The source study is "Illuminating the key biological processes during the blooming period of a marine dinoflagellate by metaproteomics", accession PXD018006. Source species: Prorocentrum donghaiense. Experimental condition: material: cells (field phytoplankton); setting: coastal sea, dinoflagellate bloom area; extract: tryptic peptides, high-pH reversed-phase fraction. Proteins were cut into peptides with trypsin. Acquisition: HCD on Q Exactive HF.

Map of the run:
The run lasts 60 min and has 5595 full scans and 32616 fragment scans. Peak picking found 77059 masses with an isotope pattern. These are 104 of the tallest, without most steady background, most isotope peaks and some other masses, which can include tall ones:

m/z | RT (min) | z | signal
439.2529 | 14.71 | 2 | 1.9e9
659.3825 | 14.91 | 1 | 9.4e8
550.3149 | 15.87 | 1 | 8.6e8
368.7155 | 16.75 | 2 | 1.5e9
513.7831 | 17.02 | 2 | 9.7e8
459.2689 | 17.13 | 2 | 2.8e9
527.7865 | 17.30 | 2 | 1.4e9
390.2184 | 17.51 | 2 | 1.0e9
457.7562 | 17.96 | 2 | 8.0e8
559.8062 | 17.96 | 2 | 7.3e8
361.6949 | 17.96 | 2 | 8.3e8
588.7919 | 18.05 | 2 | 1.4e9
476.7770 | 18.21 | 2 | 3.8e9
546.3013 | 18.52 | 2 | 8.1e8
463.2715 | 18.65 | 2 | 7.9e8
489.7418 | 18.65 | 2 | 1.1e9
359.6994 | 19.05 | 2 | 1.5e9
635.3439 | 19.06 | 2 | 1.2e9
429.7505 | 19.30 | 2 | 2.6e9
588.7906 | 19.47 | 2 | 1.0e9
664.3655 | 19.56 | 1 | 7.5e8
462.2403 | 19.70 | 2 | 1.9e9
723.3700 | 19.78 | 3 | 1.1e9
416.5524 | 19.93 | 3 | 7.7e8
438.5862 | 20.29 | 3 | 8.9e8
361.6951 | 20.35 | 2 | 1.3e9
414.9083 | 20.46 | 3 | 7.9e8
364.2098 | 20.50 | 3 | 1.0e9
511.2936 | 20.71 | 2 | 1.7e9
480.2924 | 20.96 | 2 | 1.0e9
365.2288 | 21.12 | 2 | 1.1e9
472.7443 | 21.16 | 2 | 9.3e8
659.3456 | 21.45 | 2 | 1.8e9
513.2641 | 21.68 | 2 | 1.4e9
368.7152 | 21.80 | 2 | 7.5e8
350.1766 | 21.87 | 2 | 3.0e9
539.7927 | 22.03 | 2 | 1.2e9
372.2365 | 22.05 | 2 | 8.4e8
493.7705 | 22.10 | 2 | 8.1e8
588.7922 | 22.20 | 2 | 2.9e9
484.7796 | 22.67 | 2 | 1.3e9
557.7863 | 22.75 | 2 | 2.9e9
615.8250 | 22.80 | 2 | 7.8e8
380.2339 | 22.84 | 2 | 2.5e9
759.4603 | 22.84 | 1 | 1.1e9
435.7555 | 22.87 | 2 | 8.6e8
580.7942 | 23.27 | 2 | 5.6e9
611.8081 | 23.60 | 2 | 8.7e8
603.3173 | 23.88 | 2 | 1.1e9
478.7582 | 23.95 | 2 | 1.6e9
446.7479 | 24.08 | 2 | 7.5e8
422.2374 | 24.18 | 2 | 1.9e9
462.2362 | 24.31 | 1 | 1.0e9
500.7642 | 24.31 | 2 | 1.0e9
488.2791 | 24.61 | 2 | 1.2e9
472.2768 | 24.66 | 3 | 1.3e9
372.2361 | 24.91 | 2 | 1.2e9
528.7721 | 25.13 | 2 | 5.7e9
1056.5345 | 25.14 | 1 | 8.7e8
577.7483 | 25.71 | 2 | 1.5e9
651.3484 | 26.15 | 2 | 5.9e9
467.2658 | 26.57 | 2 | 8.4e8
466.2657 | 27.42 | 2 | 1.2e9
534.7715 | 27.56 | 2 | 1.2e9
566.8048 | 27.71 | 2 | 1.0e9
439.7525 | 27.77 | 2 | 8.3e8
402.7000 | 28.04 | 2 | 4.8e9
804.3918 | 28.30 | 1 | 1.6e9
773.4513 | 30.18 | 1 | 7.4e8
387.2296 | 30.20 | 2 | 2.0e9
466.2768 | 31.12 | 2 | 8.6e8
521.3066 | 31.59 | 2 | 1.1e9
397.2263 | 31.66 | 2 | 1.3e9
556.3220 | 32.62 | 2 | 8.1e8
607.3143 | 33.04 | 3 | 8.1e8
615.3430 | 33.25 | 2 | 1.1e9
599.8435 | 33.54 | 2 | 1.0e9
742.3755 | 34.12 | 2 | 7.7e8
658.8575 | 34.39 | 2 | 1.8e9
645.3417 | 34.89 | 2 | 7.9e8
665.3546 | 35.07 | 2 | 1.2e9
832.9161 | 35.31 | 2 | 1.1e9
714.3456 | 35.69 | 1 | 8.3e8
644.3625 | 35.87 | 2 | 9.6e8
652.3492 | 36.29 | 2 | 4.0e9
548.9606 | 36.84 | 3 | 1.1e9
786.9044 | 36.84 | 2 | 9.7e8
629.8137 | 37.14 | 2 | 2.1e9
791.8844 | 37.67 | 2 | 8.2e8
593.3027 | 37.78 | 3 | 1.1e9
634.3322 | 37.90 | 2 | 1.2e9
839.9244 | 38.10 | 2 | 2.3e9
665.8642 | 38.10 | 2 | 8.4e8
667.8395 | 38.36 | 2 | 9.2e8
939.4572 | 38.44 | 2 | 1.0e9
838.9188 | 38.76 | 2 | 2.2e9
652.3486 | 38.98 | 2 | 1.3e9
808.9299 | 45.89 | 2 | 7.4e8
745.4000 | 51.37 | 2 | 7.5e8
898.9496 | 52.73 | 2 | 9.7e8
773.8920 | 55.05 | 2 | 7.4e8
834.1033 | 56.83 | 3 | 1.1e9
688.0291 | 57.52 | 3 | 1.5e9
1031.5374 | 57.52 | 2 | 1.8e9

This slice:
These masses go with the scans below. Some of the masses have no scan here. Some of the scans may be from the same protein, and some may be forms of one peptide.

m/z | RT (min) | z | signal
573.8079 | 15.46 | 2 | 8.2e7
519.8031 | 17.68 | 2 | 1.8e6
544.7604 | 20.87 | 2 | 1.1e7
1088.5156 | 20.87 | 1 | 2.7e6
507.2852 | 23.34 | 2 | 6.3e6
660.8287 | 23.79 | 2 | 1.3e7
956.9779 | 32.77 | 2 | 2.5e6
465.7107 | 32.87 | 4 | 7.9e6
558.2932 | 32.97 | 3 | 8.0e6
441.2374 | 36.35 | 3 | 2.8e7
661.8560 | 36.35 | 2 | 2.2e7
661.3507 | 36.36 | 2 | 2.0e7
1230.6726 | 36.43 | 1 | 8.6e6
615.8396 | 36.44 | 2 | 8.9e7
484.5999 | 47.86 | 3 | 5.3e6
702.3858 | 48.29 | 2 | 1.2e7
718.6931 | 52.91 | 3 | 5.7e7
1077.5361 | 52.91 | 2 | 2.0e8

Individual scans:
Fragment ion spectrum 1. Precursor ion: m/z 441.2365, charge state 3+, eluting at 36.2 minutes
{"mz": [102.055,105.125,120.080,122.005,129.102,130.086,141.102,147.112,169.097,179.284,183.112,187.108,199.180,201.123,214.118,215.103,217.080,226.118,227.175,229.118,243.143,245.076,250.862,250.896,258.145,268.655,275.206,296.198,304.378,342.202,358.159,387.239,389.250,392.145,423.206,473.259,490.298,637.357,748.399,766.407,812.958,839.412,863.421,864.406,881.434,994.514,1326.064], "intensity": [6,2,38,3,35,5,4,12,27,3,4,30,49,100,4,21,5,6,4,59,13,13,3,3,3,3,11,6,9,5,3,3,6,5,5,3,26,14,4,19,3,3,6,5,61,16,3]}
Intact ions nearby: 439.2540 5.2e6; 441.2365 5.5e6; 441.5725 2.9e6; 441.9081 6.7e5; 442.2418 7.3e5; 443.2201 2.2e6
Fragment annotation: 102.055 -> immonium E; 120.080 -> immonium F; 129.102 -> y(1)-H2O; 130.086 -> y(1)-NH3; 147.112 -> y(1); 187.108 -> a(2); 199.180 -> int(LI-CO); 201.123 -> int(DL-CO); 215.103 -> b(2); 217.080 -> int(DE-CO); 227.175 -> int(LI); 229.118 -> int(DL); 243.143 -> int(NK); 245.076 -> int(DE); 275.206 -> y(2); 342.202 -> int(DLI); 358.159 -> int(IDE); 389.250 -> y(3); 392.145 -> int(DEF); 490.298 -> y(4); 637.357 -> y(5); 748.399 -> y(6)-H2O; 766.407 -> y(6); 863.421 -> y(7)-H2O; 864.406 -> y(7)-NH3; 881.434 -> y(7); 994.514 -> y(8)
Best candidate: VDLIDEFTNKK 99%

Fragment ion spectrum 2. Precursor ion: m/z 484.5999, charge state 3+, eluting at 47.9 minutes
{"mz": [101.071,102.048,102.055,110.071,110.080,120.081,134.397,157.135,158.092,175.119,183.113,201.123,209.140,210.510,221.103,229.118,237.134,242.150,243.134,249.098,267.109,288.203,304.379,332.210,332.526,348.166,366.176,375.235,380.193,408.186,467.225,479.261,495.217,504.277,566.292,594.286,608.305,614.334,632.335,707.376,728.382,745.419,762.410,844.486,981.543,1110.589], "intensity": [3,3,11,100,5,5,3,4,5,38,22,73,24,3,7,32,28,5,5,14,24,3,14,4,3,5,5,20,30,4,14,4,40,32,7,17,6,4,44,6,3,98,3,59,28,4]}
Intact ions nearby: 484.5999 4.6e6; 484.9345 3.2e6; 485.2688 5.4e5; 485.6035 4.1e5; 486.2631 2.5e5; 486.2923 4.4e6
Fragment annotation: 101.071 -> immonium Q; 102.055 -> immonium E; 110.071 -> immonium H; 158.092 -> y(1)-NH3; 175.119 -> y(1); 201.123 -> a(2); 209.140 -> int(HV-CO); 229.118 -> b(2); 237.134 -> int(HV); 242.150 -> int(LQ); 243.134 -> int(LE); 249.098 -> int(EH-H2O); 267.109 -> int(EH); 288.203 -> y(2); 348.166 -> int(EHV-H2O); 366.176 -> int(EHV); 375.235 -> y(3); 380.193 -> int(LEH); 479.261 -> int(LEHV); 495.217 -> int(DLEH); 504.277 -> y(4); 608.305 -> b(5); 632.335 -> y(5); 707.376 -> b(6); 745.419 -> y(6); 844.486 -> y(7); 981.543 -> y(8); 1110.589 -> y(9)
Best candidate: IDLEHVLQESLR 99%

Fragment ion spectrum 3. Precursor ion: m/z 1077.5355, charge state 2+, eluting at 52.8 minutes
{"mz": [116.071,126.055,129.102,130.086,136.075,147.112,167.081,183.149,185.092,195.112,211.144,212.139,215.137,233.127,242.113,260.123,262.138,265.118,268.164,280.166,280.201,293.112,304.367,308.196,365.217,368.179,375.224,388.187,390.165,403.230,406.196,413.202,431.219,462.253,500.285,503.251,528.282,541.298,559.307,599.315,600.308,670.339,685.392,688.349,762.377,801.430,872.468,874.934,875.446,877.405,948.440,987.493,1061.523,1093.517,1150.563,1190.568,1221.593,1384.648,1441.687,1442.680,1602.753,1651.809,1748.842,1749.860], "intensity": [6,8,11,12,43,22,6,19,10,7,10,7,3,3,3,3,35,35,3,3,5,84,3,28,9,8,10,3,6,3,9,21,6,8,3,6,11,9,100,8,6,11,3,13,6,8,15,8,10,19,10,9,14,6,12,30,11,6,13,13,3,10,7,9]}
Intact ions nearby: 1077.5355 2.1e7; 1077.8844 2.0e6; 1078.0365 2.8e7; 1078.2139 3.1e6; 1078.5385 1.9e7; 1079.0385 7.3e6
Fragment annotation: 129.102 -> y(1)-H2O; 130.086 -> y(1)-NH3; 136.075 -> immonium Y; 147.112 -> y(1); 167.081 -> int(PS-H2O); 183.149 -> int(LP-CO); 185.092 -> int(PS); 195.112 -> int(PP); 211.144 -> int(LP); 262.138 -> y(2); 265.118 -> a(2); 268.164 -> int(PLG); 293.112 -> b(2); 308.196 -> int(LPP); 365.217 -> int(PPLG); 375.224 -> y(3); 388.187 -> b(3)-H2O; 406.196 -> b(3); 413.202 -> int(PSID); 462.253 -> y(4); 503.251 -> b(4); 528.282 -> int(PPLGY); 541.298 -> y(5)-H2O; 559.307 -> y(5); 599.315 -> int(PPLGYA); 600.308 -> b(5); 670.339 -> y(6)-H2O; 688.349 -> y(6); 801.430 -> y(7); 872.468 -> y(8); 874.934 -> y(16)++; 987.493 -> y(9); 1150.563 -> y(10); 1221.593 -> y(11); 1384.648 -> y(12); 1441.687 -> y(13); 1442.680 -> y(13) iso1; 1651.809 -> y(15); 1748.842 -> y(16); 1749.860 -> y(16) iso1
Best candidate: YELPPLGYAYDALEPSIDK 99%

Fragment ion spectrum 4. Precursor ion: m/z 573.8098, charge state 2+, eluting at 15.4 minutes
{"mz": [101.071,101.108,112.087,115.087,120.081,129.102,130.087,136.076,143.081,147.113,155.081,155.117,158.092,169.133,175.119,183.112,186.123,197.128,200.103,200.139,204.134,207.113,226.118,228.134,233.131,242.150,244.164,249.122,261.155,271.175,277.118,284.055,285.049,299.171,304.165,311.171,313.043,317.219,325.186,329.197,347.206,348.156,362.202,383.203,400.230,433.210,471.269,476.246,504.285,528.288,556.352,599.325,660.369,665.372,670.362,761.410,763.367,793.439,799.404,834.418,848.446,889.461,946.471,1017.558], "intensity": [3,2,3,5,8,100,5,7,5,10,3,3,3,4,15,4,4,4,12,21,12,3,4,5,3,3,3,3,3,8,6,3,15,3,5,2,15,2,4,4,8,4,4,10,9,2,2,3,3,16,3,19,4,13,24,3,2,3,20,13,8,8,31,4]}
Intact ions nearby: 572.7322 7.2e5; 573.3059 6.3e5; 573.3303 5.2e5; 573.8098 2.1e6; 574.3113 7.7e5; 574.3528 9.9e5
Fragment annotation: 101.108 -> immonium K; 112.087 -> immonium R-NH3; 120.081 -> immonium F; 158.092 -> y(1)-NH3; 175.119 -> y(1); 183.112 -> b(2)-NH3; 200.103 -> int(AAG); 200.139 -> b(2); 226.118 -> int(GAP); 329.197 -> b(3)-H2O; 347.206 -> b(3); 348.156 -> int(FEA); 383.203 -> y(4)-NH3; 400.230 -> y(4); 471.269 -> y(5); 476.246 -> b(4); 528.288 -> y(6); 599.325 -> y(7); 670.362 -> y(8); 799.404 -> y(9); 946.471 -> y(10)
Best candidate: AKFEAAGAPGAR as its M+1 isotope 99%

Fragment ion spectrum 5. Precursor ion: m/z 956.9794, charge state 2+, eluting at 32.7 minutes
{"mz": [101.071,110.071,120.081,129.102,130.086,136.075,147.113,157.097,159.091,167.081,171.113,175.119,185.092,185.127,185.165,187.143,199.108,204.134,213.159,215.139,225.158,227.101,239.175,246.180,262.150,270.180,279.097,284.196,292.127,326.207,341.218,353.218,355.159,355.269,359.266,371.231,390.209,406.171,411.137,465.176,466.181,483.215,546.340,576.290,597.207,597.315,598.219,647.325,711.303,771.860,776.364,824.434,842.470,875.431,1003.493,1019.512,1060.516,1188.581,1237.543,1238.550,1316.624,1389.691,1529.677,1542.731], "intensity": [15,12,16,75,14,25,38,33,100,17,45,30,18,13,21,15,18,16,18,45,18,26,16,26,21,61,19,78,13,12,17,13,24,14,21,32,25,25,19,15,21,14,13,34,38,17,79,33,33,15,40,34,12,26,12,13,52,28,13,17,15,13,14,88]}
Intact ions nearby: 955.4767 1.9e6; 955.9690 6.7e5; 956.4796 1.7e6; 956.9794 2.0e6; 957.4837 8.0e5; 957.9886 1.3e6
Fragment annotation: 101.071 -> immonium Q; 129.102 -> a(2); 157.097 -> b(2); 159.091 -> immonium W; 171.113 -> int(TP-CO); 175.119 -> y(1); 185.165 -> int(VL-CO); 187.143 -> int(LT-CO); 199.108 -> int(TP); 213.159 -> int(VL); 215.139 -> int(LT); 227.101 -> int(PE); 262.150 -> y(2); 270.180 -> b(3); 353.218 -> b(4)-H2O; 355.159 -> int(PEQ); 371.231 -> b(4); 390.209 -> y(3); 483.215 -> int(PEQQ); 576.290 -> y(4); 597.315 -> b(6); 647.325 -> y(5); 771.860 -> y(13)++; 776.364 -> y(6); 875.431 -> y(7); 1003.493 -> y(8); 1060.516 -> y(9); 1188.581 -> y(10); 1316.624 -> y(11); 1542.731 -> y(13)
Best candidate: GVLTPEQQGQVEAWQSR 99%

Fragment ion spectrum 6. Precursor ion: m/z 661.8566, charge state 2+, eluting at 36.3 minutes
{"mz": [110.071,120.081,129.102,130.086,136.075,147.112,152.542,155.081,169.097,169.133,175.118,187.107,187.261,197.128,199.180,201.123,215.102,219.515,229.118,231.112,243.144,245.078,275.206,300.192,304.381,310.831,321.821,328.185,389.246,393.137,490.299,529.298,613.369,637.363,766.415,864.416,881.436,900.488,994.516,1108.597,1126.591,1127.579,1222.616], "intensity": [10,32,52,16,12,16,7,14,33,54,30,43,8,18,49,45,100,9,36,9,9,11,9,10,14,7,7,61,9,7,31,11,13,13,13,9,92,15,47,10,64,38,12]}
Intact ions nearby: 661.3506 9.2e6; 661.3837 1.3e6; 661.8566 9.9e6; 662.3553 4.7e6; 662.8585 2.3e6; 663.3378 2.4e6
Fragment annotation: 120.081 -> immonium F; 129.102 -> y(1)-H2O; 130.086 -> y(1)-NH3; 147.112 -> y(1); 187.107 -> a(2); 201.123 -> int(DL-CO); 215.102 -> b(2); 229.118 -> int(DL); 243.144 -> int(NK); 275.206 -> y(2); 300.192 -> a(3); 328.185 -> b(3); 389.246 -> y(3); 490.299 -> y(4); 637.363 -> y(5); 766.415 -> y(6); 864.416 -> y(7)-NH3; 881.436 -> y(7); 994.516 -> y(8); 1222.616 -> y(10)
Best candidate: VDLIDEFTNKK as its M+1 isotope 99%

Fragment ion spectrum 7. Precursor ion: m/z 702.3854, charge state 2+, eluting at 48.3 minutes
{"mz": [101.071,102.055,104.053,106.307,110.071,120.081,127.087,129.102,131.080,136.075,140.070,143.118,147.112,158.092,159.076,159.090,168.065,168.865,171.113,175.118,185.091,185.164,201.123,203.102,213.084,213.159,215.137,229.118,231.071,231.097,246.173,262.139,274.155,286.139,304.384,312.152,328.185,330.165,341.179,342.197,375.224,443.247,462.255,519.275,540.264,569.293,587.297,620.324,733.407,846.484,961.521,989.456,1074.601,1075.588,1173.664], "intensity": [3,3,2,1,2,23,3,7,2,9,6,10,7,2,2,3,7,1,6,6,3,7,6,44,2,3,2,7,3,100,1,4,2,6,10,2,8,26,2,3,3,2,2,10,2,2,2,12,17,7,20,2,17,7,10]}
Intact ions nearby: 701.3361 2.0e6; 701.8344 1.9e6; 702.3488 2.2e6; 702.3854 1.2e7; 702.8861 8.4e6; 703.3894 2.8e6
Fragment annotation: 102.055 -> immonium E; 129.102 -> y(1)-H2O; 131.080 -> int(TG-CO); 147.112 -> y(1); 159.076 -> int(TG); 185.164 -> int(VL-CO); 201.123 -> int(SI); 203.102 -> a(2); 213.084 -> b(2)-H2O; 213.159 -> int(VL); 215.137 -> int(IT); 229.118 -> int(EV); 231.097 -> b(2); 262.139 -> y(2); 312.152 -> b(3)-H2O; 328.185 -> int(VLD); 330.165 -> b(3); 375.224 -> y(3); 443.247 -> b(4); 462.255 -> y(4); 519.275 -> y(5); 540.264 -> b(5)-H2O; 620.324 -> y(6); 733.407 -> y(7); 846.484 -> y(8); 961.521 -> y(9); 1074.601 -> y(10); 1173.664 -> y(11)
Best candidate: TEVLDIITGSIDK 99%

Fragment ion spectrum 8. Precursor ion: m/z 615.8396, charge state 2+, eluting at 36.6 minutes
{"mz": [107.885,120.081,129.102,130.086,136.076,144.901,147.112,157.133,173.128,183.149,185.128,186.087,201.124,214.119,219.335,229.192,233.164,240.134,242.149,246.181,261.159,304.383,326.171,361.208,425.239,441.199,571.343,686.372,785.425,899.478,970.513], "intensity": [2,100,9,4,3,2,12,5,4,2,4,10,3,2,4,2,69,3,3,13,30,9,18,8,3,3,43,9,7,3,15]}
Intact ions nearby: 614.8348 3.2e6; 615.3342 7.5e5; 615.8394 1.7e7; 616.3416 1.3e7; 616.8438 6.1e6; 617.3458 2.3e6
Fragment annotation: 120.081 -> immonium F; 129.102 -> y(1)-H2O; 130.086 -> y(1)-NH3; 147.112 -> y(1); 157.133 -> int(LA-CO); 185.128 -> int(LA); 186.087 -> int(AN); 214.119 -> int(NV); 233.164 -> a(2); 246.181 -> y(2); 261.159 -> b(2); 326.171 -> int(DPI); 361.208 -> y(3); 425.239 -> int(VDPI); 441.199 -> int(DPID); 571.343 -> y(5); 686.372 -> y(6); 899.478 -> y(8); 970.513 -> y(9)
Best candidate: FLANVDPIDVK 99%

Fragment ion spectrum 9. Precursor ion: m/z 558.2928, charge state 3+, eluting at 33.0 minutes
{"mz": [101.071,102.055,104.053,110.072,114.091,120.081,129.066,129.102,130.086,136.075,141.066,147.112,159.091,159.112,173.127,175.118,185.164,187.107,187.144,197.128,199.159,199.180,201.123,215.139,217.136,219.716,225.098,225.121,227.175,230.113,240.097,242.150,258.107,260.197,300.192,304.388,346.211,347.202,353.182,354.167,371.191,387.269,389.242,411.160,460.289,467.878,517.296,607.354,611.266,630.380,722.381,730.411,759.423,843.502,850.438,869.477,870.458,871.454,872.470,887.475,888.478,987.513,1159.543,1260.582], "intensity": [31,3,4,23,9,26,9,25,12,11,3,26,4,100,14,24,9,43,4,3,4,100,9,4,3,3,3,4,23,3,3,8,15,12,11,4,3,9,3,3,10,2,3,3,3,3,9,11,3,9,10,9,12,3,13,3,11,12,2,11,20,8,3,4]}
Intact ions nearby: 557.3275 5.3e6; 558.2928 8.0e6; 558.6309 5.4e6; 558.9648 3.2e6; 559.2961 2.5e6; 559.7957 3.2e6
Fragment annotation: 101.071 -> immonium Q; 110.072 -> immonium H; 120.081 -> immonium F; 159.112 -> a(2); 175.118 -> y(1); 187.107 -> b(2); 300.192 -> b(3); 347.202 -> y(3); 353.182 -> y(6)-NH3++; 411.160 -> int(TGDH); 460.289 -> y(4); 607.354 -> y(5); 722.381 -> y(6); 850.438 -> y(7); 1159.543 -> y(10); 1260.582 -> y(11)
Best candidate: SVLITGDHQDFLATR 99%

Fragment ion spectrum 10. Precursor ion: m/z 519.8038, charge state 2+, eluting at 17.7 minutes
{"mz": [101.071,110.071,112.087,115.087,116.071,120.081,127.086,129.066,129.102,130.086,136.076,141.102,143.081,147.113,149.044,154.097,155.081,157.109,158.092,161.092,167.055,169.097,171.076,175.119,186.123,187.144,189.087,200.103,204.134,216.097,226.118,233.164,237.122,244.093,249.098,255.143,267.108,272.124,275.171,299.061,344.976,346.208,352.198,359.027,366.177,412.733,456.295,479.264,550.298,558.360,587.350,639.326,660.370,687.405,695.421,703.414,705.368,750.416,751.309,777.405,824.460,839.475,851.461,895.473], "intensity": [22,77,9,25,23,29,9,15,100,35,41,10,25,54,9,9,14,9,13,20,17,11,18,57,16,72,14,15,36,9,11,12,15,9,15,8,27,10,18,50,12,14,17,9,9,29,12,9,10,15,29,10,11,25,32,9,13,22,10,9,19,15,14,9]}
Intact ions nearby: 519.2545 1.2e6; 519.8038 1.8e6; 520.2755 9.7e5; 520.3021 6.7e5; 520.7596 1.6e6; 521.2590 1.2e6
Fragment annotation: 110.071 -> immonium H; 129.102 -> y(1)-H2O; 130.086 -> y(1)-NH3; 147.113 -> y(1); 186.123 -> y(2)-H2O; 187.144 -> a(2); 200.103 -> int(AAG); 204.134 -> y(2); 275.171 -> y(3); 346.208 -> y(4); 352.198 -> b(3); 366.177 -> int(HEV); 412.733 -> y(8)++; 479.264 -> int(IHEV); 558.360 -> y(6); 687.405 -> y(7); 824.460 -> y(8)
Best candidate: TIHEVIAAGK 90%

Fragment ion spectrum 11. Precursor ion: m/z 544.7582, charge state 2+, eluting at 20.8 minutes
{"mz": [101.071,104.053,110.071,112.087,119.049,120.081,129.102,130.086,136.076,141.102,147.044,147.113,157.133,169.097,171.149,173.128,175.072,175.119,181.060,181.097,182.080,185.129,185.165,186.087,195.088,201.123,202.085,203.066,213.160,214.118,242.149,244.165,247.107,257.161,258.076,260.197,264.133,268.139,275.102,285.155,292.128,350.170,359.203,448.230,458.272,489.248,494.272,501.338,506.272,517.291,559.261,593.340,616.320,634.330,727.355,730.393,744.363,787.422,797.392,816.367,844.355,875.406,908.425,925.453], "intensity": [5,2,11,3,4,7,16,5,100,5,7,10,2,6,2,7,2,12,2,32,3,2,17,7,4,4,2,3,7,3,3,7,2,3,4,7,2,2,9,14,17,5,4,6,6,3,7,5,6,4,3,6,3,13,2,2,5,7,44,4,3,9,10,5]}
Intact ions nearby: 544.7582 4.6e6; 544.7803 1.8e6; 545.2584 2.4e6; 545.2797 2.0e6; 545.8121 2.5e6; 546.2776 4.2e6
Fragment annotation: 101.071 -> immonium Q; 112.087 -> immonium R-NH3; 136.076 -> immonium Y; 141.102 -> int(PA-CO); 169.097 -> int(PA); 182.080 -> y(1); 264.133 -> a(2); 275.102 -> b(2)-NH3; 292.128 -> b(2); 350.170 -> y(3); 448.230 -> int(YQR); 489.248 -> y(4)-NH3; 506.272 -> y(4); 634.330 -> y(5); 797.392 -> y(6); 908.425 -> y(7)-NH3; 925.453 -> y(7)
Best candidate: YQYQRPAY 99%

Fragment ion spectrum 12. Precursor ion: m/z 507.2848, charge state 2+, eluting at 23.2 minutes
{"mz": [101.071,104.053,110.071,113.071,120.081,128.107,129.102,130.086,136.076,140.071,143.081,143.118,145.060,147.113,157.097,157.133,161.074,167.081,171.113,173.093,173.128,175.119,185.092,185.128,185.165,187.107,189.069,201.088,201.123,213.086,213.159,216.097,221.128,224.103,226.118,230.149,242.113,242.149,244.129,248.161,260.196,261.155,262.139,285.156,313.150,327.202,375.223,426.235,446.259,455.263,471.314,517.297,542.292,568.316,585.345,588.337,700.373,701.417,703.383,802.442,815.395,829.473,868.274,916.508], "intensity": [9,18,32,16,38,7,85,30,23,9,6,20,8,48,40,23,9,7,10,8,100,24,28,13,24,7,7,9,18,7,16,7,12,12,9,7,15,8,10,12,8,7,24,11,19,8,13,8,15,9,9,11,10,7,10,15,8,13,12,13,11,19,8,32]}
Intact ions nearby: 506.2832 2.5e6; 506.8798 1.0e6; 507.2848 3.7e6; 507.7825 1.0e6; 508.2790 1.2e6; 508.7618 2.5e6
Fragment annotation: 129.102 -> y(1)-H2O; 130.086 -> y(1)-NH3; 147.113 -> y(1); 157.097 -> a(2); 167.081 -> b(2)-H2O; 185.092 -> b(2); 216.097 -> int(SGA); 224.103 -> b(3)-H2O; 242.113 -> b(3); 242.149 -> int(GAL); 244.129 -> y(2)-H2O; 262.139 -> y(2); 285.156 -> a(4); 313.150 -> b(4); 327.202 -> int(ALAA); 375.223 -> y(3); 426.235 -> b(5); 446.259 -> y(4); 517.297 -> y(5); 588.337 -> y(6); 701.417 -> y(7); 829.473 -> y(9); 916.508 -> y(10)
Best candidate: PSGALAAAIDK 99%

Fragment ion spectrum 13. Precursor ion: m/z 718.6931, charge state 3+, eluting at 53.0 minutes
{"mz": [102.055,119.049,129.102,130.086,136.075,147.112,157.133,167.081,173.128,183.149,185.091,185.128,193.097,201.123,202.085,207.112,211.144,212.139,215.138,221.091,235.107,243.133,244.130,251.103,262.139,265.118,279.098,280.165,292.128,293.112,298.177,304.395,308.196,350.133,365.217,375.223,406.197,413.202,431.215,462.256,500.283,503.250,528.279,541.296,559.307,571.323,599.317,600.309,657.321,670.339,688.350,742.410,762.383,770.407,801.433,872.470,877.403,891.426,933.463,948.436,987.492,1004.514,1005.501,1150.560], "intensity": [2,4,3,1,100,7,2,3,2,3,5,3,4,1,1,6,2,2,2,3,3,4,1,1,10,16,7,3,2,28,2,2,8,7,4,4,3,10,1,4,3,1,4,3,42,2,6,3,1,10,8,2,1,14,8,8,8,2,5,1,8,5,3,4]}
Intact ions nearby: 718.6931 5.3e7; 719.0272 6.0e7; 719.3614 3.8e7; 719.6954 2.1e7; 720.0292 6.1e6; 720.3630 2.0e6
The same neutral mass as scan 3, in a different charge state and at about the same time. Shared peaks include that scan's y(3), y(4), y(5), y(6), y(7), y(8), y(9) and y(10).
Fragment annotation: 102.055 -> immonium E; 129.102 -> y(1)-H2O; 130.086 -> y(1)-NH3; 136.075 -> immonium Y; 147.112 -> y(1); 157.133 -> int(AL-CO); 167.081 -> int(PS-H2O); 173.128 -> int(SI-CO); 183.149 -> int(LP-CO); 185.091 -> int(PS); 185.128 -> int(AL); 193.097 -> int(GY-CO); 201.123 -> int(SI); 207.112 -> int(YA-CO); 211.144 -> int(LP); 215.138 -> int(EL-CO); 221.091 -> int(GY); 235.107 -> int(YA); 243.133 -> int(EL); 244.130 -> y(2)-H2O; 251.103 -> int(YD-CO); 262.139 -> y(2); 265.118 -> a(2); 279.098 -> int(YD); 280.165 -> int(PSI-H2O); 292.128 -> int(GYA); 293.112 -> b(2); 298.177 -> int(PSI); 308.196 -> int(LPP); 350.133 -> int(AYD); 365.217 -> int(PPLG); 375.223 -> y(3); 406.197 -> b(3); 413.202 -> int(PSID); 462.256 -> y(4); 503.250 -> b(4); 528.279 -> int(PPLGY); 541.296 -> y(5)-H2O; 559.307 -> y(5); 599.317 -> int(PPLGYA); 670.339 -> y(6)-H2O; 688.350 -> y(6); 742.410 -> a(7); 770.407 -> b(7); 801.433 -> y(7); 872.470 -> y(8); 933.463 -> b(8); 987.492 -> y(9); 1004.514 -> b(9); 1150.560 -> y(10)
Best candidate: YELPPLGYAYDALEPSIDK 99%

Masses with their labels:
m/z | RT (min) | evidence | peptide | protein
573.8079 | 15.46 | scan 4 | AKFEAAGAPGAR as its M+1 isotope | Superoxide dismutase [Fe] (A0ABN9XBY3)
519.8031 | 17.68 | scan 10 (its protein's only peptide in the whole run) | TIHEVIAAGK | 60S acidic ribosomal protein P2 (A0A7S2X459) (rests on one peptide)
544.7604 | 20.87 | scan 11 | YQYQRPAY | a variant or close relative of Superoxide dismutase [Fe] (A0ABN9XBY3)
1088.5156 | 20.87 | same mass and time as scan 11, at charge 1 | YQYQRPAY | a variant or close relative of Superoxide dismutase [Fe] (A0ABN9XBY3)
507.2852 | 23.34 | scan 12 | PSGALAAAIDK | Superoxide dismutase [Fe] (A0ABN9XBY3)
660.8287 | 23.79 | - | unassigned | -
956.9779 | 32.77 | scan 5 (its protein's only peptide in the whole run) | GVLTPEQQGQVEAWQSR | Uncharacterized protein (A0ABN9RM77) (rests on one peptide)
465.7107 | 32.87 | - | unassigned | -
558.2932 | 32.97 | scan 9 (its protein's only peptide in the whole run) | SVLITGDHQDFLATR | G8 domain-containing protein (A0ABN9RLR2) (rests on one peptide)
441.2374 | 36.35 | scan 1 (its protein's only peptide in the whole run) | VDLIDEFTNKK | FDX-ACB domain-containing protein (A0ABN9ULJ9) (rests on one peptide)
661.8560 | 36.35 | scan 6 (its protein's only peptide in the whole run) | VDLIDEFTNKK as its M+1 isotope | FDX-ACB domain-containing protein (A0ABN9ULJ9) (rests on one peptide)
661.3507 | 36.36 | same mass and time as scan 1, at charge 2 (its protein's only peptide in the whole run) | VDLIDEFTNKK | FDX-ACB domain-containing protein (A0ABN9ULJ9) (rests on one peptide)
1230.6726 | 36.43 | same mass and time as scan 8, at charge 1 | FLANVDPIDVK | Glucose-6-phosphate isomerase (A0ABN9QAP9)
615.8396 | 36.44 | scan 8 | FLANVDPIDVK | Glucose-6-phosphate isomerase (A0ABN9QAP9)
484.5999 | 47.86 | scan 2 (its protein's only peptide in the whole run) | IDLEHVLQESLR | UBX domain-containing protein (A0ABN9WLI6) (rests on one peptide)
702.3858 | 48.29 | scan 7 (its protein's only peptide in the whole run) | TEVLDIITGSIDK | Dynein light chain (A0A7S2X483) (rests on one peptide)
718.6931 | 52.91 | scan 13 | YELPPLGYAYDALEPSIDK | Superoxide dismutase [Fe] (A0ABN9XBY3)
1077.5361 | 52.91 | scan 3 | YELPPLGYAYDALEPSIDK | Superoxide dismutase [Fe] (A0ABN9XBY3)

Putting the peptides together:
- Scans 3, 4, 11, 12 and 13: 4 peptides of Superoxide dismutase [Fe] (PCOR1329_LOCUS74928, A0ABN9XBY3, Prorocentrum cordatum) or of its close relatives.